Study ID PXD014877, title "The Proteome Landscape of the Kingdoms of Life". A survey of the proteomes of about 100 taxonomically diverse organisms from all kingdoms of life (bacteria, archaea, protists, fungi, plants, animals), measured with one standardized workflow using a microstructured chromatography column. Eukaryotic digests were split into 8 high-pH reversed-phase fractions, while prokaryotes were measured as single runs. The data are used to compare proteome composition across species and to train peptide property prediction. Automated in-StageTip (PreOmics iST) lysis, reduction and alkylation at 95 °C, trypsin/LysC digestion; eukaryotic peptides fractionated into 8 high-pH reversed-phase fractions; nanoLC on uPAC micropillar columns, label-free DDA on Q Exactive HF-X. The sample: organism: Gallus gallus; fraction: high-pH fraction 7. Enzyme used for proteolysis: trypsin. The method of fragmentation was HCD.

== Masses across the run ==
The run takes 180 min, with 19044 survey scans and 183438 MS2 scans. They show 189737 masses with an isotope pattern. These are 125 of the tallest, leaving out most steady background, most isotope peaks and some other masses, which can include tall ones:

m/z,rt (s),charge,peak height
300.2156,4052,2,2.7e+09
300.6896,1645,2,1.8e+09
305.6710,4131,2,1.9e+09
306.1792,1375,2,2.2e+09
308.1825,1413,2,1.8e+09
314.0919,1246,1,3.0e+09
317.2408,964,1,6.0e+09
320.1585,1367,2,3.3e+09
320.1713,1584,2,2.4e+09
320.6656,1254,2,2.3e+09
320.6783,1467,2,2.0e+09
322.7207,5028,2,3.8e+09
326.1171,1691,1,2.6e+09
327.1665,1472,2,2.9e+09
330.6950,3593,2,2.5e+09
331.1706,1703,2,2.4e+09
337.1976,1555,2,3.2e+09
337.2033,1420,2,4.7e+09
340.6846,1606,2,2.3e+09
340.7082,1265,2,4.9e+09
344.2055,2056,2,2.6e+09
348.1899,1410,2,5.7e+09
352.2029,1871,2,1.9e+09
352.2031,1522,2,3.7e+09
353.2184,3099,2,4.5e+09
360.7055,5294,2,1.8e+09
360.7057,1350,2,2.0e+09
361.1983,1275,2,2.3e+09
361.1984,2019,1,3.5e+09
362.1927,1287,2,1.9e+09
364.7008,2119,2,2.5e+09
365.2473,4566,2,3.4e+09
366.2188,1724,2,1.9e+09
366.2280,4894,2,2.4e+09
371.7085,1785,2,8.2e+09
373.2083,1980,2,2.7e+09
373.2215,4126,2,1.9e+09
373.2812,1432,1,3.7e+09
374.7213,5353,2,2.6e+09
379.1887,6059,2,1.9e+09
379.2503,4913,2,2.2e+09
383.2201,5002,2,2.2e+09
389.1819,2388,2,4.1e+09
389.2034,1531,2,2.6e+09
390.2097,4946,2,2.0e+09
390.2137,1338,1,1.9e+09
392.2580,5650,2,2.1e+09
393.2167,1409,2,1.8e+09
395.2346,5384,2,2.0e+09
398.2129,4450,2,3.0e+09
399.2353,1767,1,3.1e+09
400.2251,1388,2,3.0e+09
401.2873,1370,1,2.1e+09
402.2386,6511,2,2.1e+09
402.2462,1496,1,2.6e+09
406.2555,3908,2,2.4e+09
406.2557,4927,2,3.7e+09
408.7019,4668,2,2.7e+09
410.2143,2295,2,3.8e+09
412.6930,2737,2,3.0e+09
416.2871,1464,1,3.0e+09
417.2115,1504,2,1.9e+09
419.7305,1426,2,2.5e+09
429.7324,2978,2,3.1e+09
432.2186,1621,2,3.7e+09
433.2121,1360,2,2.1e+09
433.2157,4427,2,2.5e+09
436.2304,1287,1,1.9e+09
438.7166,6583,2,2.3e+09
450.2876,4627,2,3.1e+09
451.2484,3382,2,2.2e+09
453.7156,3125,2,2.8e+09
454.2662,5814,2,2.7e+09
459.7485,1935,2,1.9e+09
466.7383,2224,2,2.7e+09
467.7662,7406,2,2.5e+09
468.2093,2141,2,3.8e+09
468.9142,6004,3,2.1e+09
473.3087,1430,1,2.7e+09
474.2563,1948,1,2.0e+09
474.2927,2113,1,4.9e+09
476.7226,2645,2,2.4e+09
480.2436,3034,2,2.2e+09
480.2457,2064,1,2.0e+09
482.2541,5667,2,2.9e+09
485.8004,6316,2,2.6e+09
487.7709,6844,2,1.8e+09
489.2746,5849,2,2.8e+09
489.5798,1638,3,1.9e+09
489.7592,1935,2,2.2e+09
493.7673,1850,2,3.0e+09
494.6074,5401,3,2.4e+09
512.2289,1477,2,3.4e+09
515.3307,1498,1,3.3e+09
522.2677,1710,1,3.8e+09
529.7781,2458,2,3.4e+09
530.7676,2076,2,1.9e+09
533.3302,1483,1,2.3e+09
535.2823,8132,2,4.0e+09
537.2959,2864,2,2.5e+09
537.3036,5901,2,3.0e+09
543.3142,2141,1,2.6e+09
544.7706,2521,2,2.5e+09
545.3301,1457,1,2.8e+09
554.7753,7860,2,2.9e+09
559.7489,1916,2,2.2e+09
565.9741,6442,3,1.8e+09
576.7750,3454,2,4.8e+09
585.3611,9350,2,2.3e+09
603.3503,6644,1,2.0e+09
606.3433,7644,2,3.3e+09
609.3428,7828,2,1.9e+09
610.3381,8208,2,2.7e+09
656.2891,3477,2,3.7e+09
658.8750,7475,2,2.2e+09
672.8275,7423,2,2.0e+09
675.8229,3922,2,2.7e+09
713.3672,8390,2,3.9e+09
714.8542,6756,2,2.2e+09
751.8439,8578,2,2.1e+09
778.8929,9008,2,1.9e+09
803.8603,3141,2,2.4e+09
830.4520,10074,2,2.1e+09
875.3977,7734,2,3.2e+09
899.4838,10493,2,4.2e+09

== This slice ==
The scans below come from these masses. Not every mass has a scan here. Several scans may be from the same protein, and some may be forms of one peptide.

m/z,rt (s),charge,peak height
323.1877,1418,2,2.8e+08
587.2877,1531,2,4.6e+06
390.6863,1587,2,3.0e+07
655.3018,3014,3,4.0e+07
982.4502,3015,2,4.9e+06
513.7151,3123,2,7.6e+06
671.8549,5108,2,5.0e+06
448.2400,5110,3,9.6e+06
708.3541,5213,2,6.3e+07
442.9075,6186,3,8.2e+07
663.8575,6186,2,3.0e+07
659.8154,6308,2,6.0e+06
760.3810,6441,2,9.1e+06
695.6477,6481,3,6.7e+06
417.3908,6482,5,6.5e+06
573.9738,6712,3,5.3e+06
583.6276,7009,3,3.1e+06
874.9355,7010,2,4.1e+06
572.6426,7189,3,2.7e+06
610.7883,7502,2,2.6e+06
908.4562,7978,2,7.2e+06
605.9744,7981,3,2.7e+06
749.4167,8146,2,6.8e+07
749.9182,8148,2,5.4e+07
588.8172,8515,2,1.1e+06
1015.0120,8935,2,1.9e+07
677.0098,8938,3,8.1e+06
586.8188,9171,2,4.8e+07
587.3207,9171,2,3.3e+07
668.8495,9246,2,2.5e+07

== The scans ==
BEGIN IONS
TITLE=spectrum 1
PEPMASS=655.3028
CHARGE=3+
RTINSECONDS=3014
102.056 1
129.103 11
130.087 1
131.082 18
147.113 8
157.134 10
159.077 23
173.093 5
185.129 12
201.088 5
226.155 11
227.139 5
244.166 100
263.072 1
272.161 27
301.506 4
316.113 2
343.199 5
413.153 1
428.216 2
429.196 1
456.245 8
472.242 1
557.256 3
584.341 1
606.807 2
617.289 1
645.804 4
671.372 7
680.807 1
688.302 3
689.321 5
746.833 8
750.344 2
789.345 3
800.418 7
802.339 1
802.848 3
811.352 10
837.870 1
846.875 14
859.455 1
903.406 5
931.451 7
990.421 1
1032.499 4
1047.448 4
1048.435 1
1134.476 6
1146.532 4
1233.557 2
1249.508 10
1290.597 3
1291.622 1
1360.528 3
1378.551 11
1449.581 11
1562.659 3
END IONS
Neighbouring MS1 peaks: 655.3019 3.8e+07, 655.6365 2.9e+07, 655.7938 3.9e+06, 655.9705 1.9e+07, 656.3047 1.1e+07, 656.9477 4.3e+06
Rank 1: SALAEDSGSNTMESKPDPK
Posterior probability: 99%
Other candidates: none in contention
Protein: Cytoskeleton associated protein 5 (CKAP5, A0A3Q2U985)
Peak identities:
m/z 102.056: imm(E)
m/z 129.103: y1-H2O
m/z 130.087: y1-NH3
m/z 131.082: a2
m/z 147.113: y1
m/z 157.134: int(AL-CO)
m/z 159.077: b2
m/z 173.093: int(AE-CO)
m/z 185.129: int(AL)
m/z 201.088: int(AE)
m/z 226.155: y2-H2O
m/z 227.139: y2-NH3
m/z 244.166: y2
m/z 272.161: b3
m/z 316.113: int(AED)
m/z 343.199: b4
m/z 428.216: int(SKPD)
m/z 429.196: int(LAED)
m/z 456.245: y4
m/z 472.242: b5
m/z 584.341: y5
m/z 617.289: y11++
m/z 645.804: y12++
m/z 671.372: y6
m/z 680.807: y13-NH3++
m/z 689.321: y13++
m/z 746.833: y14++
m/z 800.418: y7
m/z 802.339: y15-H2O++
m/z 802.848: y15-NH3++
m/z 811.352: y15++
m/z 837.870: y16-H2O++
m/z 846.875: y16++
m/z 903.406: y17++
m/z 931.451: y8
m/z 1032.499: y9
m/z 1146.532: y10
m/z 1290.597: y12

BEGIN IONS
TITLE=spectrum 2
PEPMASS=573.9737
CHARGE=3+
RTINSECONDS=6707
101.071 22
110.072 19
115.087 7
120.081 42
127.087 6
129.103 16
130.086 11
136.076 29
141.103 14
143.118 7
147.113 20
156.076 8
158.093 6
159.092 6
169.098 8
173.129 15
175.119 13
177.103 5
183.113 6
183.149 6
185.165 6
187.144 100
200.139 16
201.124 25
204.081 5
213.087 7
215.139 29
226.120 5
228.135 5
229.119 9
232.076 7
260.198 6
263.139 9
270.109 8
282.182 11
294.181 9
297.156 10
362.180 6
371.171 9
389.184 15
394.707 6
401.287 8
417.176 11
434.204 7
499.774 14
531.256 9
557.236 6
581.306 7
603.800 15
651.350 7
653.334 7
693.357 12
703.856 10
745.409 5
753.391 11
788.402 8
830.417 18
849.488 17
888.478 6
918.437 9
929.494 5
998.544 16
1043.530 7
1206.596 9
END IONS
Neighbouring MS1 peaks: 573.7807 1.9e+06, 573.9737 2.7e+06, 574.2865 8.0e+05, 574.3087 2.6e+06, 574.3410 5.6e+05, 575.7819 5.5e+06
Rank 1: TIVTVYNVHGDQVFK
Posterior probability: 99%
Other candidates: none in contention
Protein: Cytoskeleton associated protein 5 (CKAP5, A0A3Q2U985)
Peak identities:
m/z 101.071: imm(Q)
m/z 110.072: imm(H)
m/z 120.081: imm(F)
m/z 129.103: y1-H2O
m/z 130.086: y1-NH3
m/z 136.076: imm(Y)
m/z 147.113: y1
m/z 173.129: int(VT-CO)
m/z 183.113: int(VT-H2O)
m/z 187.144: a2
m/z 200.139: int(QV-CO)
m/z 201.124: int(VT)
m/z 215.139: b2
m/z 228.135: int(QV)
m/z 263.139: int(VY)
m/z 294.181: y2
m/z 603.800: y10++
m/z 653.334: y11++
m/z 693.357: y6
m/z 703.856: y12++
m/z 753.391: y13++
m/z 830.417: y7
m/z 929.494: y8
m/z 1043.530: y9
m/z 1206.596: y10

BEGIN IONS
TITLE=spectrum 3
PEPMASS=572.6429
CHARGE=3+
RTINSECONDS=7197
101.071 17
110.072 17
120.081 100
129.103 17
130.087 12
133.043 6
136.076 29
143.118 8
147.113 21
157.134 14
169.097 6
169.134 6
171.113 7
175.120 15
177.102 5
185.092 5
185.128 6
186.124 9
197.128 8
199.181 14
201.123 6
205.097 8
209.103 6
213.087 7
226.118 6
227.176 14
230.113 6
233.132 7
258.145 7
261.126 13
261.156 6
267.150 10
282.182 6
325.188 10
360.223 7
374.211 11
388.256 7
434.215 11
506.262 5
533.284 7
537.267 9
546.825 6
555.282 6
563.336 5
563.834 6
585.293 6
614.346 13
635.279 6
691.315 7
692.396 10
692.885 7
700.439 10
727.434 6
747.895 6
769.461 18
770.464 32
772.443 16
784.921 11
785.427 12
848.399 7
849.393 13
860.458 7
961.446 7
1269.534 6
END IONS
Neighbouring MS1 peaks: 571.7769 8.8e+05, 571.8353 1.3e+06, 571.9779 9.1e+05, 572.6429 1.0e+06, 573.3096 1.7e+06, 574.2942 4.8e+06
Rank 1: FGQYAGH(+57.02)VVPTILEK
Posterior probability: 30%
Other candidates: another sequence or form (70%)
Protein: Cytoskeleton associated protein 5 (CKAP5, A0A3Q2U985), if the peptide is right
Peak identities:
m/z 101.071: imm(Q)
m/z 110.072: imm(H)
m/z 120.081: imm(F)
m/z 129.103: y1-H2O
m/z 130.087: y1-NH3
m/z 136.076: imm(Y)
m/z 147.113: y1
m/z 177.102: a2
m/z 205.097: b2
m/z 258.145: y2-H2O
m/z 546.825: y9++
m/z 747.895: y13-NH3++
m/z 784.921: y14++
m/z 785.427: y14++ iso1

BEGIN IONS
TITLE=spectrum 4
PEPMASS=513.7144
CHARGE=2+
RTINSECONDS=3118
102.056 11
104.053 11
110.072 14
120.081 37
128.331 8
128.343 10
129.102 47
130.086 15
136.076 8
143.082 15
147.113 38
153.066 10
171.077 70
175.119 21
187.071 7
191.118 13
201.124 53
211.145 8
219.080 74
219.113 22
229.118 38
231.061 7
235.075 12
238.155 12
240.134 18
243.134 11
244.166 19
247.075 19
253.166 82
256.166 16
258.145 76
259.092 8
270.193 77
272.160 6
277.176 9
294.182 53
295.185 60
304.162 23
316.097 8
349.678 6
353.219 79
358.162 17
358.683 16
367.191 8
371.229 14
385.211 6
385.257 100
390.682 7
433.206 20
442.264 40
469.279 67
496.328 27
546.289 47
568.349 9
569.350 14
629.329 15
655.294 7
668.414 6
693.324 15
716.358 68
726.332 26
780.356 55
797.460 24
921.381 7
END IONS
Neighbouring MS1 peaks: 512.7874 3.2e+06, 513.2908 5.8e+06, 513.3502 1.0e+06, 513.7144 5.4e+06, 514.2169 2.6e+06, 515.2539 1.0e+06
Rank 1: DMSM(+15.99)LEER
Posterior probability: 99%
Other candidates: none in contention
Protein: Cytoskeleton associated protein 5 (CKAP5, A0A3Q2U985)
Peak identities:
m/z 102.056: imm(E)
m/z 104.053: imm(M)
m/z 175.119: y1
m/z 219.080: a2
m/z 247.075: b2
m/z 304.162: y2
m/z 316.097: b3-H2O
m/z 358.683: y6-CH4SO++
m/z 390.682: y6++
m/z 433.206: y3
m/z 546.289: y4
m/z 629.329: y5-CH4SO
m/z 693.324: y5
m/z 716.358: y6-CH4SO
m/z 780.356: y6

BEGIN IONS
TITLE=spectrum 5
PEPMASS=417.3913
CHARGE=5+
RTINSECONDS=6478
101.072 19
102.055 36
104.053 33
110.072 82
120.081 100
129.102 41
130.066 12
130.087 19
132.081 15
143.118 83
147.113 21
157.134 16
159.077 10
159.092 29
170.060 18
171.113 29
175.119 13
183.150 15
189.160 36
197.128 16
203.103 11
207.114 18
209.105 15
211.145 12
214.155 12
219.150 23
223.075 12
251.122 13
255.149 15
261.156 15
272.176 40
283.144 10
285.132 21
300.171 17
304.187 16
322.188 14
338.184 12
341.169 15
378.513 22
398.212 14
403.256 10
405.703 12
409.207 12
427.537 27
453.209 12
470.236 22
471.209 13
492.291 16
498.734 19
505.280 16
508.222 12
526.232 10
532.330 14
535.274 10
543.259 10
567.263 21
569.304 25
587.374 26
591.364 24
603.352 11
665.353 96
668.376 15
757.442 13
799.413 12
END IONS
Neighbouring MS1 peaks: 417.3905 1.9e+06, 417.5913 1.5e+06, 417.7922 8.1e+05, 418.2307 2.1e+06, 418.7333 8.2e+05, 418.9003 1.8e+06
Rank 1: WLQDEMFHADFQHHNK
Posterior probability: 99%
Other candidates: none in contention
Protein: Cytoskeleton associated protein 5 (CKAP5, A0A3Q2U985)
Peak identities:
m/z 101.072: imm(Q)
m/z 102.055: imm(E)
m/z 104.053: imm(M)
m/z 110.072: imm(H)
m/z 120.081: imm(F)
m/z 129.102: y1-H2O
m/z 130.087: y1-NH3
m/z 147.113: y1
m/z 159.092: imm(W)
m/z 261.156: y2
m/z 272.176: a2
m/z 300.171: b2
m/z 378.513: y9+++
m/z 398.212: y3
m/z 405.703: y6++
m/z 427.537: y10+++
m/z 471.209: y11+++
m/z 498.734: y8++
m/z 526.232: b4-NH3
m/z 535.274: y4
m/z 543.259: b4
m/z 567.263: y9++

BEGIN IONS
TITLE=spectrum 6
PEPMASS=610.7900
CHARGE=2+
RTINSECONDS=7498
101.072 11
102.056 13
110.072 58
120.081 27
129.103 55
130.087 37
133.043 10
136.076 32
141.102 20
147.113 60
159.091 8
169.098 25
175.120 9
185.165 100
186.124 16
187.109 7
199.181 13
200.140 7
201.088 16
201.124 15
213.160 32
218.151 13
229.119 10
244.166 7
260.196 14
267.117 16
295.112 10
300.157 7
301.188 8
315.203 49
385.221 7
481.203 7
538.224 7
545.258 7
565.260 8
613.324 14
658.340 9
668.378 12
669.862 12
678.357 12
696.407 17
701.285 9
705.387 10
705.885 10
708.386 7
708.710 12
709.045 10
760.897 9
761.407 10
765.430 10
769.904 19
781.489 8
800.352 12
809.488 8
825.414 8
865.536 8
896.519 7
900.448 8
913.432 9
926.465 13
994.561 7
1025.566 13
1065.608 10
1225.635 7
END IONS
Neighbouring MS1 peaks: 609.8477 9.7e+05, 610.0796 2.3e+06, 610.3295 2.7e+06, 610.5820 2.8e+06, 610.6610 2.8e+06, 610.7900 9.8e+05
Rank 1: M(+15.99)FTFIMEGTK
Posterior probability: 99%
Other candidates: none in contention
Protein: Cytoskeleton associated protein 5 (CKAP5, A0A3Q2U985)
Peak identities:
m/z 102.056: imm(E)
m/z 120.081: imm(F)
m/z 129.103: y1-H2O
m/z 130.087: y1-NH3
m/z 147.113: y1
m/z 267.117: a2
m/z 295.112: b2
m/z 565.260: y5
m/z 678.357: y6
m/z 825.414: y7
m/z 926.465: y8

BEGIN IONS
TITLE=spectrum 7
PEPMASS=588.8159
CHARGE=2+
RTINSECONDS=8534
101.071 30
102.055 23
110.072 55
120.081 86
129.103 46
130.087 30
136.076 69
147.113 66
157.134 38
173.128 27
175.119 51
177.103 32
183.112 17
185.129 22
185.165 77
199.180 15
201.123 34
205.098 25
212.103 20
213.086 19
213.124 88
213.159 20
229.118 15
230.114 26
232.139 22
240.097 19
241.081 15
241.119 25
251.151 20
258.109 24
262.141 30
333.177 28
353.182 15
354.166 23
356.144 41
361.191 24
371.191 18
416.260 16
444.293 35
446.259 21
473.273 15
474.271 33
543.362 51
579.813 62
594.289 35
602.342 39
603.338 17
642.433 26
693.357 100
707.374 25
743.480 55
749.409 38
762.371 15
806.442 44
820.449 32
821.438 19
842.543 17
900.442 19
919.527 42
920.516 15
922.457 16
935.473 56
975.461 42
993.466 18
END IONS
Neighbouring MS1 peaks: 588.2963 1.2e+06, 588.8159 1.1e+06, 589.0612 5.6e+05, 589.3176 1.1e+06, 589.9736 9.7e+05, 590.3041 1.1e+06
Rank 1: QELLGW(+3.99)LADK
Posterior probability: 90%
Other candidates: none in contention
Protein: Cytoskeleton associated protein 5 (CKAP5, A0A3Q2U985)
Peak identities:
m/z 101.071: a1
m/z 102.055: imm(E)
m/z 129.103: y1-H2O
m/z 130.087: y1-NH3
m/z 147.113: y1
m/z 230.114: a2
m/z 240.097: b2-H2O
m/z 241.081: b2-NH3
m/z 258.109: b2
m/z 262.141: y2
m/z 333.177: y3
m/z 353.182: b3-H2O
m/z 354.166: b3-NH3
m/z 371.191: b3
m/z 446.259: y4
m/z 474.271: int(LLGW(+3.99))
m/z 579.813: precursor-H2O++
m/z 693.357: y6
m/z 806.442: y7
m/z 919.527: y8

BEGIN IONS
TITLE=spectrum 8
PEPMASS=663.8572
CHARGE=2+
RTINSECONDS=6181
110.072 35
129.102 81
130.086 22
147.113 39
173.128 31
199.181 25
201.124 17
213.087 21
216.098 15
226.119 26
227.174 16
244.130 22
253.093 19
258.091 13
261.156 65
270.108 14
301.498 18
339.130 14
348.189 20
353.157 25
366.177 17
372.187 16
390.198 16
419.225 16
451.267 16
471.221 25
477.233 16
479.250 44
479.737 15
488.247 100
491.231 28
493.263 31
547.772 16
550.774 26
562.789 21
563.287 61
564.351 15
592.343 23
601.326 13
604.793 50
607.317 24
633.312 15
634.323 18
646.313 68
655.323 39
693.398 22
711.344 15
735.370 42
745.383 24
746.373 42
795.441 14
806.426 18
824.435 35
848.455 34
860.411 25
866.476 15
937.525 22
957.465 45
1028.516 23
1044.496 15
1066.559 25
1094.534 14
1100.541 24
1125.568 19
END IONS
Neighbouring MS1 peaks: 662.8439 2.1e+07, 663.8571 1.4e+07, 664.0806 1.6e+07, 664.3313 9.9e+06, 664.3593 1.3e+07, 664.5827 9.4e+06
Rank 1: ILDHLTMIENK
Posterior probability: 99%
Other candidates: none in contention
Protein: Cytoskeleton associated protein 5 (CKAP5, A0A3Q2U985)
Peak identities:
m/z 110.072: imm(H)
m/z 129.102: y1-H2O
m/z 130.086: y1-NH3
m/z 147.113: y1
m/z 199.181: a2
m/z 227.174: b2
m/z 244.130: y2-NH3
m/z 261.156: y2
m/z 366.177: int(LDH)
m/z 372.187: y3-H2O
m/z 390.198: y3
m/z 493.263: y8++
m/z 550.774: y9++
m/z 564.351: a5
m/z 592.343: b5
m/z 607.317: y10++
m/z 634.323: y5
m/z 693.398: b6
m/z 735.370: y6
m/z 806.426: b7-H2O
m/z 824.435: b7
m/z 848.455: y7
m/z 937.525: b8
m/z 1066.559: b9
m/z 1100.541: y9

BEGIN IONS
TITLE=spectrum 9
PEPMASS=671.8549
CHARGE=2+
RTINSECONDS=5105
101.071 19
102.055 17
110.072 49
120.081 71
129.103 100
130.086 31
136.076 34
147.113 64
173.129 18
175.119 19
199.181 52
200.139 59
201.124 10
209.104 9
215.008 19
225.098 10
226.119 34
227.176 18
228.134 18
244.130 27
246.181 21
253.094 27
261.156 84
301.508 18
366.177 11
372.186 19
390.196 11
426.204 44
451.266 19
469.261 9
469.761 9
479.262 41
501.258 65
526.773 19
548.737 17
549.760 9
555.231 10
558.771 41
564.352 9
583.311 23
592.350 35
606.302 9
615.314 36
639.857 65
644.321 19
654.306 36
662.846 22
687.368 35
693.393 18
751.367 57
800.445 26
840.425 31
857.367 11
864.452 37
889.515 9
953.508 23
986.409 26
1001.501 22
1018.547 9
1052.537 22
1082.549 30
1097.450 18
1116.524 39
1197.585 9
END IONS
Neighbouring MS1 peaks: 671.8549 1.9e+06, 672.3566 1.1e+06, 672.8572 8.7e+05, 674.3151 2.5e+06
Compared with scan 8, the neutral mass is about 16.00 Da heavier. The peaks in common include scan 8's b2, b5, b6, y1, y2 and y3. Shifted by that mass: that scan's b7 to 840.425, b8 to 953.508, b9 to 1082.549, y6 to 751.367, y7 to 864.452.
Rank 1: ILDHLTM(+15.99)IENK
Posterior probability: 99%
Other candidates: none in contention
Protein: Cytoskeleton associated protein 5 (CKAP5, A0A3Q2U985)
Peak identities:
m/z 102.055: imm(E)
m/z 110.072: imm(H)
m/z 129.103: y1-H2O
m/z 130.086: y1-NH3
m/z 147.113: y1
m/z 199.181: a2
m/z 225.098: int(DH-CO)
m/z 227.176: b2
m/z 244.130: y2-NH3
m/z 253.094: int(DH)
m/z 261.156: y2
m/z 366.177: int(LDH)
m/z 372.186: y3-H2O
m/z 390.196: y3
m/z 451.266: a4
m/z 469.261: y8-CH4SO++
m/z 469.761: y8-CH4SO++ iso1
m/z 479.262: b4
m/z 501.258: y8++
m/z 526.773: y9-CH4SO++
m/z 549.760: y9-H2O++
m/z 558.771: y9++
m/z 564.352: a5
m/z 583.311: y10-CH4SO++
m/z 592.350: b5
m/z 606.302: y10-H2O++
m/z 615.314: y10++
m/z 639.857: precursor-CH4SO++
m/z 662.846: precursor-H2O++
m/z 687.368: y6-CH4SO
m/z 693.393: b6
m/z 751.367: y6
m/z 840.425: b7
m/z 864.452: y7
m/z 889.515: b8-CH4SO
m/z 953.508: b8
m/z 1001.501: y8
m/z 1052.537: y9-CH4SO
m/z 1082.549: b9
m/z 1116.524: y9

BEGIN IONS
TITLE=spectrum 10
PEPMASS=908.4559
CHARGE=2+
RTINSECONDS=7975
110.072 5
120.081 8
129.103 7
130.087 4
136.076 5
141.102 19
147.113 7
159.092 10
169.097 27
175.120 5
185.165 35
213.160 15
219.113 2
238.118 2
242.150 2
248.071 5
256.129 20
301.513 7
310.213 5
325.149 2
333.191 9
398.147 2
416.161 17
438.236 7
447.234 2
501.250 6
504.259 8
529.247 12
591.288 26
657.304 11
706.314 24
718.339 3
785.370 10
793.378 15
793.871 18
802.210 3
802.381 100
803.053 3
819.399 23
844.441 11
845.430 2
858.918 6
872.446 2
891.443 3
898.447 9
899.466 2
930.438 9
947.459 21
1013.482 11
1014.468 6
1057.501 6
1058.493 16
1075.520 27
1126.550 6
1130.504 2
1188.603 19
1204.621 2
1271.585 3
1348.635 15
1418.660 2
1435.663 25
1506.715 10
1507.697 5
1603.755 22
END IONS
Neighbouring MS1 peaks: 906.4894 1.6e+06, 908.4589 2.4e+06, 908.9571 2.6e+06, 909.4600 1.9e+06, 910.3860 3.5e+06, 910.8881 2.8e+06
Rank 1: VLPASC(+57.02)IQQLDSGNWK
Posterior probability: 99%
Other candidates: none in contention
Protein: Cytoskeleton associated protein 5 (CKAP5, A0A3Q2U985)
Peak identities:
m/z 129.103: y1-H2O
m/z 130.087: y1-NH3
m/z 141.102: int(PA-CO)
m/z 147.113: y1
m/z 159.092: imm(W)
m/z 169.097: int(PA)
m/z 185.165: a2
m/z 213.160: b2
m/z 238.118: int(PAS-H2O)
m/z 242.150: int(IQ)
m/z 248.071: int(SC(+57.02))
m/z 256.129: int(PAS)
m/z 310.213: b3
m/z 333.191: y2
m/z 416.161: int(PASC(+57.02))
m/z 447.234: y3
m/z 504.259: y4
m/z 529.247: int(PASC(+57.02)I)
m/z 591.288: y5
m/z 657.304: int(PASC(+57.02)IQ)
m/z 706.314: y6
m/z 718.339: y12++
m/z 793.378: y14-H2O++
m/z 793.871: y14-NH3++
m/z 802.381: y14++
m/z 819.399: y7
m/z 858.918: y15++
m/z 930.438: y8-NH3
m/z 947.459: y8
m/z 1057.501: y9-H2O
m/z 1058.493: y9-NH3
m/z 1075.520: y9
m/z 1188.603: y10
m/z 1348.635: y11
m/z 1435.663: y12
m/z 1506.715: y13
m/z 1603.755: y14

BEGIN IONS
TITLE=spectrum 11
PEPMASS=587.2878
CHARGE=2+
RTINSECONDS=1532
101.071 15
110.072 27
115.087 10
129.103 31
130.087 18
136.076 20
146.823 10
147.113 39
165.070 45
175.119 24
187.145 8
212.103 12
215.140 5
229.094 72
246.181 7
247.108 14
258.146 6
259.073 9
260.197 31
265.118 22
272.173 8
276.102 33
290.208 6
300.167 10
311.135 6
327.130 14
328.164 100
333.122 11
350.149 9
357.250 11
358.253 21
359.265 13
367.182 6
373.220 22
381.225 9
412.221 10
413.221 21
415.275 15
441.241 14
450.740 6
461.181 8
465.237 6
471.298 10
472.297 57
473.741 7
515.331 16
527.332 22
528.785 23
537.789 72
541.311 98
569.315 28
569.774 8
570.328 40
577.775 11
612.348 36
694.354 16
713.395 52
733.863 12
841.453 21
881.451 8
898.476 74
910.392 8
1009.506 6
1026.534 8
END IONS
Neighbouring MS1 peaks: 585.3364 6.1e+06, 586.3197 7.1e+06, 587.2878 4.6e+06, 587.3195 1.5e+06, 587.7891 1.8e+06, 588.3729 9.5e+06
Rank 1: M(+15.99)QGQTAPAPTR
Posterior probability: 99%
Other candidates: none in contention
Protein: Cytoskeleton associated protein 5 (CKAP5, A0A3Q2U985)
Peak identities:
m/z 101.071: imm(Q)
m/z 175.119: y1
m/z 212.103: b2-CH4SO
m/z 259.073: b2-NH3
m/z 276.102: b2
m/z 333.122: b3
m/z 373.220: y3
m/z 412.221: y8-H2O++
m/z 461.181: b4
m/z 541.311: y5
m/z 612.348: y6
m/z 713.395: y7
m/z 841.453: y8
m/z 881.451: y9-NH3
m/z 898.476: y9
m/z 1009.506: y10-NH3
m/z 1026.534: y10

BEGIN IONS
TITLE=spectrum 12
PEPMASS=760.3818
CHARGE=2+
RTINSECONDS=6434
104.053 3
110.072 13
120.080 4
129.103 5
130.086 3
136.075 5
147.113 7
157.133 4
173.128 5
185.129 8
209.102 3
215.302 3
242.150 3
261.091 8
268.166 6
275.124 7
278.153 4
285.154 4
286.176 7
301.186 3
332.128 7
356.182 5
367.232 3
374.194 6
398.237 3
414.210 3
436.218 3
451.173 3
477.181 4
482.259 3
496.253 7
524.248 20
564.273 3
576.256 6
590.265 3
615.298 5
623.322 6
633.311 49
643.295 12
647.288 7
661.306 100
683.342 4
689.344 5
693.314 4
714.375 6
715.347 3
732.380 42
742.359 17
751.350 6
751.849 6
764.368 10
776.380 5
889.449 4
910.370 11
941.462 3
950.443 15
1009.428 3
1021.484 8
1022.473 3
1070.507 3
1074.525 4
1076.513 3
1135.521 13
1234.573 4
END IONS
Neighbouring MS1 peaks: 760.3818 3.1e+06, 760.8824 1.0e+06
Rank 1: LATVNAWAEQTGMK
Posterior probability: 99%
Other candidates: none in contention
Protein: Cytoskeleton associated protein 5 (CKAP5, A0A3Q2U985)
Peak identities:
m/z 104.053: imm(M)
m/z 129.103: y1-H2O
m/z 130.086: y1-NH3
m/z 147.113: y1
m/z 157.133: a2
m/z 185.129: b2
m/z 268.166: b3-H2O
m/z 278.153: y2
m/z 286.176: b3
m/z 367.232: b4-H2O
m/z 436.218: y4
m/z 482.259: b5-NH3
m/z 564.273: y5
m/z 693.314: y6
m/z 764.368: y7
m/z 950.443: y8
m/z 1021.484: y9
m/z 1135.521: y10
m/z 1234.573: y11

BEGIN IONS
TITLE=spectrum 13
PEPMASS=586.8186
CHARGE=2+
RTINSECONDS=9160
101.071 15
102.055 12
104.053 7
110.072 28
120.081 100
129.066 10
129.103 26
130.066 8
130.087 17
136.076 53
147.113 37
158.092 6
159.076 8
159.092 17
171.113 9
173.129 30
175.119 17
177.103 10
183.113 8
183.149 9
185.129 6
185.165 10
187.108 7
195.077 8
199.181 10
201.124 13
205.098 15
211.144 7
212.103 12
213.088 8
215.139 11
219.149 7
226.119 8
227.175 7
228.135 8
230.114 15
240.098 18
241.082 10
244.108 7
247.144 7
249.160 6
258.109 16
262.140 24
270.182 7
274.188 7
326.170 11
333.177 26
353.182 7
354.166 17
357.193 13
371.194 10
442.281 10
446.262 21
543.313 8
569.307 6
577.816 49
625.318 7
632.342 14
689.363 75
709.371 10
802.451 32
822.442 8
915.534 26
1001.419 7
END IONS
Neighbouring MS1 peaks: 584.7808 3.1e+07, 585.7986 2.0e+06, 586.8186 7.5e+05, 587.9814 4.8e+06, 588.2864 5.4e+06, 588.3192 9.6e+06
Against scan 7, this peptide measures about 3.99 Da lighter. The peaks in common include scan 7's b2, b3, y1, y2, y3 and y4. Moved by the same mass: that scan's y6 to 689.363, y7 to 802.451, y8 to 915.534.
Rank 1: QELLGWLADK
Posterior probability: 99%
Other candidates: none in contention
Protein: Cytoskeleton associated protein 5 (CKAP5, A0A3Q2U985)
Peak identities:
m/z 101.071: a1
m/z 102.055: imm(E)
m/z 129.103: y1-H2O
m/z 130.087: y1-NH3
m/z 147.113: y1
m/z 159.092: imm(W)
m/z 171.113: int(LG)
m/z 185.129: int(LA)
m/z 199.181: int(LL-CO)
m/z 227.175: int(LL)
m/z 230.114: a2
m/z 240.098: b2-H2O
m/z 241.082: b2-NH3
m/z 244.108: int(GW)
m/z 258.109: b2
m/z 262.140: y2
m/z 333.177: y3
m/z 353.182: b3-H2O
m/z 354.166: b3-NH3
m/z 357.193: int(LGW)
m/z 371.194: b3
m/z 446.262: y4
m/z 577.816: precursor-H2O++
m/z 632.342: y5
m/z 689.363: y6
m/z 709.371: b6-H2O
m/z 802.451: y7
m/z 915.534: y8

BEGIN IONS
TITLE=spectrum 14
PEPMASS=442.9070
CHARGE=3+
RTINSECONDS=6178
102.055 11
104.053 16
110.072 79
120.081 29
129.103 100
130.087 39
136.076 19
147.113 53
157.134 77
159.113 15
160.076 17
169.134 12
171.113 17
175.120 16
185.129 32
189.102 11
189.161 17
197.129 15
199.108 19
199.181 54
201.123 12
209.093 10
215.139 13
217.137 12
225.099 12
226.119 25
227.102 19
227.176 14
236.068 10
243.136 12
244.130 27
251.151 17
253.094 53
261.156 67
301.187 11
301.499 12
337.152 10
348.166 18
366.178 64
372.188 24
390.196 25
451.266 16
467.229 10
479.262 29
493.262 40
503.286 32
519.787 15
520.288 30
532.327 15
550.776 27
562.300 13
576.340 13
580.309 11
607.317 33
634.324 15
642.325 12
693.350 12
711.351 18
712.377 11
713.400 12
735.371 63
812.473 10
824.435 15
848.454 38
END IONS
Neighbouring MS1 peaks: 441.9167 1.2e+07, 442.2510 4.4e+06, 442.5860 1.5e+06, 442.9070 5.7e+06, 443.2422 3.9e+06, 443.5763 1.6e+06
The same neutral mass as scan 8, in a different charge state and at about the same time. Shared peaks include that scan's y2, y3, y5, y6, y7, y8++, y9++ and y10++.
Rank 1: ILDHLTMIENK
Posterior probability: 99%
Other candidates: none in contention
Protein: Cytoskeleton associated protein 5 (CKAP5, A0A3Q2U985)
Peak identities:
m/z 102.055: imm(E)
m/z 104.053: imm(M)
m/z 110.072: imm(H)
m/z 129.103: y1-H2O
m/z 130.087: y1-NH3
m/z 147.113: y1
m/z 197.129: int(LT-H2O)
m/z 199.181: a2
m/z 215.139: int(LT)
m/z 225.099: int(DH-CO)
m/z 227.176: b2
m/z 243.136: int(IE)
m/z 244.130: y2-NH3
m/z 251.151: int(HL)
m/z 253.094: int(DH)
m/z 261.156: y2
m/z 366.178: int(LDH)
m/z 372.188: y3-H2O
m/z 390.196: y3
m/z 451.266: a4
m/z 467.229: int(DHLT)
m/z 479.262: b4
m/z 493.262: y8++
m/z 503.286: y4
m/z 550.776: y9++
m/z 607.317: y10++
m/z 634.324: y5
m/z 735.371: y6
m/z 824.435: b7
m/z 848.454: y7

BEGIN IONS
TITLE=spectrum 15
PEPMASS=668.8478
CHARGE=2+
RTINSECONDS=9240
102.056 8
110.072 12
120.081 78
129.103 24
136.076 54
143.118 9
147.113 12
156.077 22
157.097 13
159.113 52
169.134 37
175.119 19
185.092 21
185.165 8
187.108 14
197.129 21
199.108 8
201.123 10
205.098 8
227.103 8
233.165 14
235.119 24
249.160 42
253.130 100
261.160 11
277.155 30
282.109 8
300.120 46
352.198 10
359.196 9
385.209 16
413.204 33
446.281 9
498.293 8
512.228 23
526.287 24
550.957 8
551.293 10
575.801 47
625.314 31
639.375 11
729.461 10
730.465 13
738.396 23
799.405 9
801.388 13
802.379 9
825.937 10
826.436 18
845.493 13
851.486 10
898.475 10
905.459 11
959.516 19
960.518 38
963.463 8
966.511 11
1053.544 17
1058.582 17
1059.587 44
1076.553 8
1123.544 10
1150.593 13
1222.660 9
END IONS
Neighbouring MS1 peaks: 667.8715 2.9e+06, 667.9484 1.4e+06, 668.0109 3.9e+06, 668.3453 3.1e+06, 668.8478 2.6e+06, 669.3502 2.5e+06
Rank 1: SVPSDLLLC(+57.02)VPH
Posterior probability: 99%
Other candidates: none in contention
Protein: Cytoskeleton associated protein 5 (CKAP5, A0A3Q2U985)
Peak identities:
m/z 110.072: imm(H)
m/z 156.077: y1
m/z 159.113: a2
m/z 187.108: b2
m/z 235.119: y2-H2O
m/z 253.130: y2
m/z 282.109: int(PSD-H2O)
m/z 300.120: int(PSD)
m/z 352.198: y3
m/z 413.204: int(PSDL)
m/z 512.228: y4
m/z 526.287: int(PSDLL)
m/z 575.801: y10++
m/z 625.314: y5
m/z 639.375: int(PSDLLL)
m/z 738.396: y6
m/z 851.486: y7
m/z 966.511: y8
m/z 1053.544: y9
m/z 1150.593: y10

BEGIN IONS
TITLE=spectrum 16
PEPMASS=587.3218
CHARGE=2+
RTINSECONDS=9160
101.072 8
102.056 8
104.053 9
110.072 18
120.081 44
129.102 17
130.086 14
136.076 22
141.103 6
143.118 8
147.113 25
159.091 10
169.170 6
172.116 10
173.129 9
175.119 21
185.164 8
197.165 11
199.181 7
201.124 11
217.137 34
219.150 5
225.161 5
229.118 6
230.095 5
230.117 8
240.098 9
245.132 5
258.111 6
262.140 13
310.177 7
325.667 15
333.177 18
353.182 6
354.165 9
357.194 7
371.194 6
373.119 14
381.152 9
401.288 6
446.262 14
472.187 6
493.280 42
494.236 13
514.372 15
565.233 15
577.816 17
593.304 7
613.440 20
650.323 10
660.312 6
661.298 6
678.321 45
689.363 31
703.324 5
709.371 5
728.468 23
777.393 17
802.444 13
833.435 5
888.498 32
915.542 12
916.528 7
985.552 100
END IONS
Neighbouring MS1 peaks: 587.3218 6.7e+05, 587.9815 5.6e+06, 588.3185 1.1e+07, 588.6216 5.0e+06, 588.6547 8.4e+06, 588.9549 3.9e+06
Rank 1: QELLGWLADK at M+1
Posterior probability: 99%
Other candidates: none in contention
Protein: Cytoskeleton associated protein 5 (CKAP5, A0A3Q2U985)
Peak identities:
m/z 101.072: a1
m/z 102.056: imm(E)
m/z 129.102: y1-H2O
m/z 130.086: y1-NH3
m/z 147.113: y1
m/z 159.091: imm(W)
m/z 230.117: a2
m/z 240.098: b2-H2O
m/z 258.111: b2
m/z 262.140: y2
m/z 333.177: y3
m/z 353.182: b3-H2O
m/z 354.165: b3-NH3
m/z 357.194: int(LGW)
m/z 371.194: b3
m/z 446.262: y4
m/z 577.816: precursor-H2O++
m/z 689.363: y6
m/z 709.371: b6-H2O
m/z 802.444: y7

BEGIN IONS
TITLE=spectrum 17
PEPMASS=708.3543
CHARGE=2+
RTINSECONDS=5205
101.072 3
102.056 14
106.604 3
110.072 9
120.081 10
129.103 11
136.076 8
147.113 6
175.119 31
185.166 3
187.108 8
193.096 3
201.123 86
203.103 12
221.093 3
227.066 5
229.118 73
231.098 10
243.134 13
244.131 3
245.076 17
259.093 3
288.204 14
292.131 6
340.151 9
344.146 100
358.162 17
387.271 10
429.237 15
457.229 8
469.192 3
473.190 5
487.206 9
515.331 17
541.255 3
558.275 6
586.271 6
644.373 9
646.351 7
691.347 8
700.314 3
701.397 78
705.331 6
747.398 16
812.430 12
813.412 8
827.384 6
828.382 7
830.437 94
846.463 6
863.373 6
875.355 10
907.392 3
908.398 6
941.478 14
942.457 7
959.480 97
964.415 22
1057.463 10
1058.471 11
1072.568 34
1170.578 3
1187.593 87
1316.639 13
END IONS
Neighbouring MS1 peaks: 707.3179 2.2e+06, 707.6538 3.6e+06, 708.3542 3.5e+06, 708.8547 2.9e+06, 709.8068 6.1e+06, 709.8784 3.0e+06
Rank 1: VEDLEEGEQVIR
Posterior probability: 99%
Other candidates: none in contention
Protein: Cytoskeleton associated protein 5 (CKAP5, A0A3Q2U985)
Peak identities:
m/z 101.072: imm(Q)
m/z 102.056: imm(E)
m/z 175.119: y1
m/z 201.123: a2
m/z 227.066: int(ED-H2O)
m/z 229.118: b2
m/z 231.098: int(EE-CO)
m/z 243.134: int(LE)
m/z 245.076: int(ED)
m/z 259.093: int(EE)
m/z 288.204: y2
m/z 340.151: int(EDL-H2O)
m/z 344.146: b3
m/z 358.162: int(EDL)
m/z 387.271: y3
m/z 429.237: a4
m/z 457.229: b4
m/z 487.206: int(EDLE)
m/z 515.331: y4
m/z 558.275: a5
m/z 586.271: b5
m/z 644.373: y5
m/z 701.397: y6
m/z 812.430: y7-H2O
m/z 813.412: y7-NH3
m/z 830.437: y7
m/z 941.478: y8-H2O
m/z 942.457: y8-NH3
m/z 959.480: y8
m/z 1072.568: y9
m/z 1187.593: y10
m/z 1316.639: y11

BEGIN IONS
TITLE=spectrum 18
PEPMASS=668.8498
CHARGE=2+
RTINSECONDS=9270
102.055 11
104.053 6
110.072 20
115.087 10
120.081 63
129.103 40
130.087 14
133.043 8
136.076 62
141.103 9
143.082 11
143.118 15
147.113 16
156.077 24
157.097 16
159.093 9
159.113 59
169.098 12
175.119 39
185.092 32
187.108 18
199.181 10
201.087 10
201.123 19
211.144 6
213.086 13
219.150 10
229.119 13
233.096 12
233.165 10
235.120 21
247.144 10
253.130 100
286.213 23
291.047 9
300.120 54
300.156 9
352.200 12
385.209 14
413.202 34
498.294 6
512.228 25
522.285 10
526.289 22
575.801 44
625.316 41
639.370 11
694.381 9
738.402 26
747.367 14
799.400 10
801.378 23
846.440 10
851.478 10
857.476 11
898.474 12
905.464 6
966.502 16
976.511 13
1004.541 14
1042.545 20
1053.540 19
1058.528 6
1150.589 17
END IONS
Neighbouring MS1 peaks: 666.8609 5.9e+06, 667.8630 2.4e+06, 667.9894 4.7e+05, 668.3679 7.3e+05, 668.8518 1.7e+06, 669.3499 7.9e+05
Same precursor as scan 15. The peaks in common include scan 15's y4, y5, y6, y7, y8, y9, y10 and y10++.
Rank 1: SVPSDLLLC(+57.02)VPH
Posterior probability: 99%
Other candidates: none in contention
Protein: Cytoskeleton associated protein 5 (CKAP5, A0A3Q2U985)
Peak identities:
m/z 110.072: imm(H)
m/z 133.043: imm(C(cam))
m/z 156.077: y1
m/z 159.113: a2
m/z 169.098: b2-H2O
m/z 187.108: b2
m/z 235.120: y2-H2O
m/z 253.130: y2
m/z 300.120: int(PSD)
m/z 352.200: y3
m/z 413.202: int(PSDL)
m/z 512.228: y4
m/z 526.289: int(PSDLL)
m/z 575.801: y10++
m/z 625.316: y5
m/z 639.370: int(PSDLLL)
m/z 694.381: b7-H2O
m/z 738.402: y6
m/z 851.478: y7
m/z 966.502: y8
m/z 1053.540: y9
m/z 1150.589: y10

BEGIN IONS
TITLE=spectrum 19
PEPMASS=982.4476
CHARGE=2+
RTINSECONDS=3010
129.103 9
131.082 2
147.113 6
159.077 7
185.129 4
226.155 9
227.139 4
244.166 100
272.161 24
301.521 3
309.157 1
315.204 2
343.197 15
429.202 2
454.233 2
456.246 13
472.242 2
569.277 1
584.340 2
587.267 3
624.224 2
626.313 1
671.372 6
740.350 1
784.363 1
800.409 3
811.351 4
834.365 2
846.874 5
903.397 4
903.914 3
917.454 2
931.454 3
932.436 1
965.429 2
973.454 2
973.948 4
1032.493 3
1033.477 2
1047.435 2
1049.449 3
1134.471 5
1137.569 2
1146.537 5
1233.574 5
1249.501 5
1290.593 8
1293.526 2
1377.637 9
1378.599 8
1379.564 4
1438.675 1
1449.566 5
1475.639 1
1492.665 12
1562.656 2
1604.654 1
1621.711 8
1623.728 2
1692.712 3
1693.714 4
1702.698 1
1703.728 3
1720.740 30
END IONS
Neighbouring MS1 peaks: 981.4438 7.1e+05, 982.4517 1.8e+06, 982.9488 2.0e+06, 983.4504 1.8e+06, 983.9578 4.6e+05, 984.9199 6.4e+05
Same neutral mass as scan 1, in a different charge state and at about the same time. Recurring here: that scan's y7, y8, y9, y10, y12, y15++, y16++ and y17++.
Rank 1: SALAEDSGSNTMESKPDPK
Posterior probability: 99%
Other candidates: none in contention
Protein: Cytoskeleton associated protein 5 (CKAP5, A0A3Q2U985)
Peak identities:
m/z 129.103: y1-H2O
m/z 131.082: a2
m/z 147.113: y1
m/z 159.077: b2
m/z 185.129: int(AL)
m/z 226.155: y2-H2O
m/z 227.139: y2-NH3
m/z 244.166: y2
m/z 272.161: b3
m/z 315.204: a4
m/z 343.197: b4
m/z 429.202: int(LAED)
m/z 454.233: b5-H2O
m/z 456.246: y4
m/z 472.242: b5
m/z 584.340: y5
m/z 587.267: b6
m/z 671.372: y6
m/z 800.409: y7
m/z 811.351: y15++
m/z 846.874: y16++
m/z 903.397: y17++
m/z 931.454: y8
m/z 973.454: precursor-H2O++
m/z 973.948: precursor-NH3++
m/z 1032.493: y9
m/z 1146.537: y10
m/z 1233.574: y11
m/z 1290.593: y12
m/z 1293.526: b13
m/z 1377.637: y13
m/z 1475.639: y14-NH3
m/z 1492.665: y14
m/z 1604.654: y15-NH3
m/z 1621.711: y15
m/z 1692.712: y16
m/z 1693.714: y16 iso1
m/z 1702.698: b17-H2O
m/z 1703.728: b17-NH3
m/z 1720.740: b17

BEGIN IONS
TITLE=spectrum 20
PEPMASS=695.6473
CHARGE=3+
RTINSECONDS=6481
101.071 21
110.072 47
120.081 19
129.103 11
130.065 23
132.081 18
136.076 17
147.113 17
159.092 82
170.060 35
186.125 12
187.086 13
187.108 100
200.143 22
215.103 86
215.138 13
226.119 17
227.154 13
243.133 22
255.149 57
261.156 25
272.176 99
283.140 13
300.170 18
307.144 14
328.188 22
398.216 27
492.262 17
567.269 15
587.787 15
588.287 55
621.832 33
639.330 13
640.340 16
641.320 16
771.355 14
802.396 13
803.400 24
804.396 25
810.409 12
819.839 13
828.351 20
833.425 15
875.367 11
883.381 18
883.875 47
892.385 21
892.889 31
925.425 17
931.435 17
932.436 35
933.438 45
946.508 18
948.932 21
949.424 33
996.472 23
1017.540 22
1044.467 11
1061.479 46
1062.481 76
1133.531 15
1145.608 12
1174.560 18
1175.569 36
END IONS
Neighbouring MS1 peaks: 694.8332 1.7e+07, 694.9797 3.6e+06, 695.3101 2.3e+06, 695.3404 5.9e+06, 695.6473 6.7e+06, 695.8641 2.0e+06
Rank 1: WLQDEMFHADFQHHNK at M+2
Posterior probability: 99%
Other candidates: none in contention
Protein: Cytoskeleton associated protein 5 (CKAP5, A0A3Q2U985)
Peak identities:
m/z 101.071: imm(Q)
m/z 110.072: imm(H)
m/z 120.081: imm(F)
m/z 129.103: y1-H2O
m/z 147.113: y1
m/z 159.092: imm(W)
m/z 261.156: y2
m/z 272.176: a2
m/z 300.170: b2
m/z 398.216: y3
m/z 567.269: y9++
m/z 810.409: y6
m/z 819.839: y13-NH3++
m/z 828.351: y13++
m/z 883.381: y14-H2O++
m/z 883.875: y14-NH3++
m/z 892.385: y14++
m/z 892.889: y14++ iso1
m/z 925.425: y7
m/z 948.932: y15++
m/z 996.472: y8
m/z 1133.531: y9

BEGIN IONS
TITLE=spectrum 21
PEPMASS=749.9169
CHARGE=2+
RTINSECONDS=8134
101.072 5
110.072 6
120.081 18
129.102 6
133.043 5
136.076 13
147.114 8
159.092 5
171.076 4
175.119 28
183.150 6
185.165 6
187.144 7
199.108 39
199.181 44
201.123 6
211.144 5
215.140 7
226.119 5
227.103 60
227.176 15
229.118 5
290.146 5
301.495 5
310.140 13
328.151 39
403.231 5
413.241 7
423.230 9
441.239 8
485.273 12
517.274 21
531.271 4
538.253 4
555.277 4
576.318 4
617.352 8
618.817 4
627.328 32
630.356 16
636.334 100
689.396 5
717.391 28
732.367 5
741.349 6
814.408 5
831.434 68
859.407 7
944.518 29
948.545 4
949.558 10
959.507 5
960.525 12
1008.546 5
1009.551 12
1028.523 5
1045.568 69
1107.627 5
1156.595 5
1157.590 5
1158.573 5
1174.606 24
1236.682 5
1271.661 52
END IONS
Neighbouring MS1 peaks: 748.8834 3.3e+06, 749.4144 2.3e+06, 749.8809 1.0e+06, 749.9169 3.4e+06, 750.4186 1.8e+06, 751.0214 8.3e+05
Rank 1: LLPETINSINLDR at M+1
Posterior probability: 99%
Other candidates: none in contention
Protein: Cytoskeleton associated protein 5 (CKAP5, A0A3Q2U985)
Peak identities:
m/z 175.119: y1
m/z 183.150: int(LP-CO)
m/z 187.144: int(TI-CO)
m/z 199.108: int(PE-CO)
m/z 199.181: a2
m/z 201.123: int(SI)
m/z 211.144: int(LP)
m/z 215.140: int(TI)
m/z 227.103: int(PE)
m/z 227.176: b2
m/z 229.118: int(LD)
m/z 290.146: y2
m/z 310.140: int(PET-H2O)
m/z 328.151: int(PET)
m/z 403.231: y3
m/z 517.274: y4
m/z 555.277: int(PETIN)
m/z 627.328: y11-H2O++
m/z 630.356: y5
m/z 636.334: y11++
m/z 717.391: y6
m/z 814.408: y7-NH3
m/z 831.434: y7
m/z 944.518: y8
m/z 1045.568: y9
m/z 1156.595: y10-H2O
m/z 1157.590: y10-NH3
m/z 1174.606: y10
m/z 1271.661: y11

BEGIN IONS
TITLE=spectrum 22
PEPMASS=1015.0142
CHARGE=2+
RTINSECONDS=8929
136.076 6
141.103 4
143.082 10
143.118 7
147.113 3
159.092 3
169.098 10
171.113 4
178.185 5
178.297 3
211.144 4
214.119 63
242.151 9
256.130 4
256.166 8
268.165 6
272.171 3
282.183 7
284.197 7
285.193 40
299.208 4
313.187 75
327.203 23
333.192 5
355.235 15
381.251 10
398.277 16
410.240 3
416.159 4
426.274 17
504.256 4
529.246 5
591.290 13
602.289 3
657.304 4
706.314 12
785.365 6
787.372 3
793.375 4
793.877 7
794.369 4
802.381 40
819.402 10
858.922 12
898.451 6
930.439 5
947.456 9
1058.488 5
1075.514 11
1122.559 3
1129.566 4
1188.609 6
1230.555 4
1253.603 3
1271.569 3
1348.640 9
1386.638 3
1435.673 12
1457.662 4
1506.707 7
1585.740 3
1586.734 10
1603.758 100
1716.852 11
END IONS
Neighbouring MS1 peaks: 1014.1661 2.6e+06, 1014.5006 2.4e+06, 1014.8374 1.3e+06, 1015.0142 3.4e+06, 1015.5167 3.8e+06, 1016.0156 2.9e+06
Relative to scan 10, the neutral mass is about 213.12 Da heavier. Shared peaks include scan 10's y9, y10, y11, y12, y13, y14, y14++ and y15++. Moved by the same mass: that scan's b2 to 426.274 (b5 here).
Rank 1: AAAVLPASC(+57.02)IQQLDSGNWK
Posterior probability: 99%
Other candidates: none in contention
Protein: Cytoskeleton associated protein 5 (CKAP5, A0A3Q2U985)
Peak identities:
m/z 141.103: int(PA-CO)
m/z 143.082: b2
m/z 143.118: int(AV-CO)
m/z 147.113: y1
m/z 159.092: imm(W)
m/z 169.098: int(PA)
m/z 171.113: int(AV)
m/z 211.144: int(LP)
m/z 214.119: b3
m/z 242.151: int(IQ)
m/z 256.130: int(PAS)
m/z 282.183: int(LPA)
m/z 284.197: int(AVL)
m/z 285.193: a4
m/z 313.187: b4
m/z 333.192: y2
m/z 355.235: int(AAVL)
m/z 381.251: int(AVLP)
m/z 398.277: a5
m/z 416.159: int(PASC(+57.02))
m/z 426.274: b5
m/z 504.256: y4
m/z 529.246: int(PASC(+57.02)I)
m/z 591.290: y5
m/z 657.304: int(PASC(+57.02)IQ)
m/z 706.314: y6
m/z 793.375: y14-H2O++
m/z 793.877: y14-NH3++
m/z 802.381: y14++
m/z 819.402: y7
m/z 858.922: y15++
m/z 930.439: y8-NH3
m/z 947.456: y8
m/z 1058.488: y9-NH3
m/z 1075.514: y9
m/z 1188.609: y10
m/z 1348.640: y11
m/z 1435.673: y12
m/z 1506.707: y13
m/z 1585.740: y14-H2O
m/z 1586.734: y14-NH3
m/z 1603.758: y14
m/z 1716.852: y15

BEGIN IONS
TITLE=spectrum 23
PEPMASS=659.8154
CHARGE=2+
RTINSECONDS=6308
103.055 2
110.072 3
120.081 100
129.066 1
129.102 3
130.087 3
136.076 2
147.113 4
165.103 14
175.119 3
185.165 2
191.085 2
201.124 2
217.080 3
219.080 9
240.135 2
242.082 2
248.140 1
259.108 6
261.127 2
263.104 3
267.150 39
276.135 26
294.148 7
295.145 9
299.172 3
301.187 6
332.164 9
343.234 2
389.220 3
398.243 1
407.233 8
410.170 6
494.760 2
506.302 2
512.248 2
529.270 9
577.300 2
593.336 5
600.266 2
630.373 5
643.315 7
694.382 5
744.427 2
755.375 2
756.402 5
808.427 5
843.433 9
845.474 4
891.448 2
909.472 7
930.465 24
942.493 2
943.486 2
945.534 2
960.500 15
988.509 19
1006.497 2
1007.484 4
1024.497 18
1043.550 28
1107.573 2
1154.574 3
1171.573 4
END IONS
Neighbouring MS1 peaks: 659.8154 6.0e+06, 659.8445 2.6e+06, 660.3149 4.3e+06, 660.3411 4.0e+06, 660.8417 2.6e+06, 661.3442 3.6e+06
Rank 1: FFDTNTSVLM(+15.99)K
Posterior probability: 90%
Other candidates: none in contention
Protein: Cytoskeleton associated protein 5 (CKAP5, A0A3Q2U985)
Peak identities:
m/z 120.081: imm(F)
m/z 129.102: y1-H2O
m/z 130.087: y1-NH3
m/z 147.113: y1
m/z 217.080: int(DT)
m/z 261.127: int(LM(+15.99))
m/z 263.104: int(FD)
m/z 267.150: a2
m/z 294.148: y2
m/z 295.145: b2
m/z 343.234: y3-CH4SO
m/z 389.220: y3-H2O
m/z 407.233: y3
m/z 410.170: b3
m/z 506.302: y4
m/z 593.336: y5
m/z 694.382: y6
m/z 744.427: y7-CH4SO
m/z 808.427: y7
m/z 845.474: y8-CH4SO
m/z 909.472: y8
m/z 960.500: y9-CH4SO
m/z 1006.497: y9-H2O
m/z 1007.484: b9-H2O
m/z 1024.497: y9
m/z 1107.573: y10-CH4SO
m/z 1171.573: y10

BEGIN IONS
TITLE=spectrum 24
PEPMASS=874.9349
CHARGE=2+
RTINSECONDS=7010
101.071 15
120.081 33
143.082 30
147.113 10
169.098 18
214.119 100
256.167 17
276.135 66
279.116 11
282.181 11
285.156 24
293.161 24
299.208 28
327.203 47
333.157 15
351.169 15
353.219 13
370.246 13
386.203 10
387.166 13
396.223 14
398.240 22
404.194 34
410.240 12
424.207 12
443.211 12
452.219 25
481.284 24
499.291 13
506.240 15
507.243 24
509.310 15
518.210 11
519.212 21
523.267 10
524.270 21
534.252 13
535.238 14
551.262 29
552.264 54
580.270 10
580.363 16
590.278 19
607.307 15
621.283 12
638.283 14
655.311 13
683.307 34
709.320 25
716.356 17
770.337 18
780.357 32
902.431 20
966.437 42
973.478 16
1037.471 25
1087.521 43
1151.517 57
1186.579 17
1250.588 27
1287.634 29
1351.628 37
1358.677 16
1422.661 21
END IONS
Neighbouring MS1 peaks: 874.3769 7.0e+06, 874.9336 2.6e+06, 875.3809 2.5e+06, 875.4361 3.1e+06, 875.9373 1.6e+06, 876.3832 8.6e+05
Rank 1: AAALATVNAWAEQTGM(+15.99)K
Posterior probability: 99%
Other candidates: none in contention
Protein: Cytoskeleton associated protein 5 (CKAP5, A0A3Q2U985)
Peak identities:
m/z 101.071: imm(Q)
m/z 143.082: b2
m/z 147.113: y1
m/z 214.119: b3
m/z 256.167: int(AAL)
m/z 285.156: int(VNA)
m/z 299.208: a4
m/z 327.203: b4
m/z 333.157: y3-H2O
m/z 351.169: y3
m/z 370.246: a5
m/z 386.203: int(ATVN)
m/z 387.166: int(WAE)
m/z 398.240: b5
m/z 452.219: y4
m/z 499.291: b6
m/z 580.270: y5
m/z 709.320: y6
m/z 716.356: y7-CH4SO
m/z 780.357: y7
m/z 966.437: y8
m/z 973.478: y9-CH4SO
m/z 1037.471: y9
m/z 1087.521: y10-CH4SO
m/z 1151.517: y10
m/z 1186.579: y11-CH4SO
m/z 1250.588: y11
m/z 1287.634: y12-CH4SO
m/z 1351.628: y12
m/z 1358.677: y13-CH4SO
m/z 1422.661: y13

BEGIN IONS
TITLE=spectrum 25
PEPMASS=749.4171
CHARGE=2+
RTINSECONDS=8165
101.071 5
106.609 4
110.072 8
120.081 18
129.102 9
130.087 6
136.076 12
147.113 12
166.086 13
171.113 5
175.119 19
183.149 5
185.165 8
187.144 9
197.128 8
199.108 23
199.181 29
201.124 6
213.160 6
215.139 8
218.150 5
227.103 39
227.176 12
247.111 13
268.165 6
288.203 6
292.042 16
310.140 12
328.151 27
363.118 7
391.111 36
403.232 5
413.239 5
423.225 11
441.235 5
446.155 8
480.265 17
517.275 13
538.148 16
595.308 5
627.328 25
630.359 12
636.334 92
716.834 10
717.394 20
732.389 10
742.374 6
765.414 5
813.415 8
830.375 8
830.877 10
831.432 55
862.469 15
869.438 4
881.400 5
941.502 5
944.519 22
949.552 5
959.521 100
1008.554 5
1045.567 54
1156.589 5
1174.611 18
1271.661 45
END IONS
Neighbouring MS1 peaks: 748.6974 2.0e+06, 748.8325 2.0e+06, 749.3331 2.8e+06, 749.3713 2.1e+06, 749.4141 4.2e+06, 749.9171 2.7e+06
Rank 1: LLPETINSINLDR
Posterior probability: 99%
Other candidates: none in contention
Protein: Cytoskeleton associated protein 5 (CKAP5, A0A3Q2U985)
Peak identities:
m/z 175.119: y1
m/z 187.144: int(TI-CO)
m/z 197.128: int(TI-H2O)
m/z 199.108: int(PE-CO)
m/z 199.181: a2
m/z 201.124: int(SI)
m/z 215.139: int(TI)
m/z 227.103: int(PE)
m/z 227.176: b2
m/z 310.140: int(PET-H2O)
m/z 328.151: int(PET)
m/z 403.232: y3
m/z 441.235: int(LPET)
m/z 517.275: y4
m/z 627.328: y11-H2O++
m/z 630.359: y5
m/z 636.334: y11++
m/z 717.394: y6
m/z 813.415: y7-H2O
m/z 831.432: y7
m/z 944.519: y8
m/z 1045.567: y9
m/z 1156.589: y10-H2O
m/z 1174.611: y10
m/z 1271.661: y11

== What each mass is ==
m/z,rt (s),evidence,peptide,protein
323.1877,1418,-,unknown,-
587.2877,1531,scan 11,M(+15.99)QGQTAPAPTR,CKAP5
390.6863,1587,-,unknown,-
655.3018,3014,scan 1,SALAEDSGSNTMESKPDPK,CKAP5
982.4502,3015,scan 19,SALAEDSGSNTMESKPDPK,CKAP5
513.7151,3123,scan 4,DMSM(+15.99)LEER,CKAP5
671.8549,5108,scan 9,ILDHLTM(+15.99)IENK,CKAP5
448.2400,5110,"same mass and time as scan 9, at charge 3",ILDHLTM(+15.99)IENK,CKAP5
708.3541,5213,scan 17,VEDLEEGEQVIR,CKAP5
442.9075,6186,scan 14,ILDHLTMIENK,CKAP5
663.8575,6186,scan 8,ILDHLTMIENK,CKAP5
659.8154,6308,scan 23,FFDTNTSVLM(+15.99)K,CKAP5
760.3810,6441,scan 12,LATVNAWAEQTGMK,CKAP5
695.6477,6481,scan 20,WLQDEMFHADFQHHNK at M+2,CKAP5
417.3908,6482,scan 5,WLQDEMFHADFQHHNK,CKAP5
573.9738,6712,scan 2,TIVTVYNVHGDQVFK,CKAP5
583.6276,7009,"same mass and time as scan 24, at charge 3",AAALATVNAWAEQTGM(+15.99)K,CKAP5
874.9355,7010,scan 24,AAALATVNAWAEQTGM(+15.99)K,CKAP5
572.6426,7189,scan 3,FGQYAGH(+57.02)VVPTILEK (only a guess),"CKAP5, if the peptide is right"
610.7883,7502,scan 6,M(+15.99)FTFIMEGTK,CKAP5
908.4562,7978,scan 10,VLPASC(+57.02)IQQLDSGNWK,CKAP5
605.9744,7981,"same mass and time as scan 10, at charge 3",VLPASC(+57.02)IQQLDSGNWK,CKAP5
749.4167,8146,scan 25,LLPETINSINLDR,CKAP5
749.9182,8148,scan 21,LLPETINSINLDR at M+1,CKAP5
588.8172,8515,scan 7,QELLGW(+3.99)LADK,CKAP5
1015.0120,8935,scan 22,AAAVLPASC(+57.02)IQQLDSGNWK,CKAP5
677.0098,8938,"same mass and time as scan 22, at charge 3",AAAVLPASC(+57.02)IQQLDSGNWK,CKAP5
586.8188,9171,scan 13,QELLGWLADK,CKAP5
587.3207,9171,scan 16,QELLGWLADK at M+1,CKAP5
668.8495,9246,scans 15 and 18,SVPSDLLLC(+57.02)VPH,CKAP5

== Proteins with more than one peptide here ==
- Scans 1, 2, 4, 5, 6, 7, 8, 9, 10, 11, 12, 13, 14, 15, 16, 17, 18, 19, 20, 21, 22, 23, 24 and 25: 16 peptides of Cytoskeleton associated protein 5 (CKAP5, A0A3Q2U985). These scans cover residues 596-614, 812-822, 958-974, 995-1004, 1010-1021, 1106-1124, 1243-1258, 1289-1299, 1361-1370, 1425-1439, 1448-1455, 1691-1702, 1755-1767 and 1811-1821 of its 2073 residues. Scan 3 may belong here too.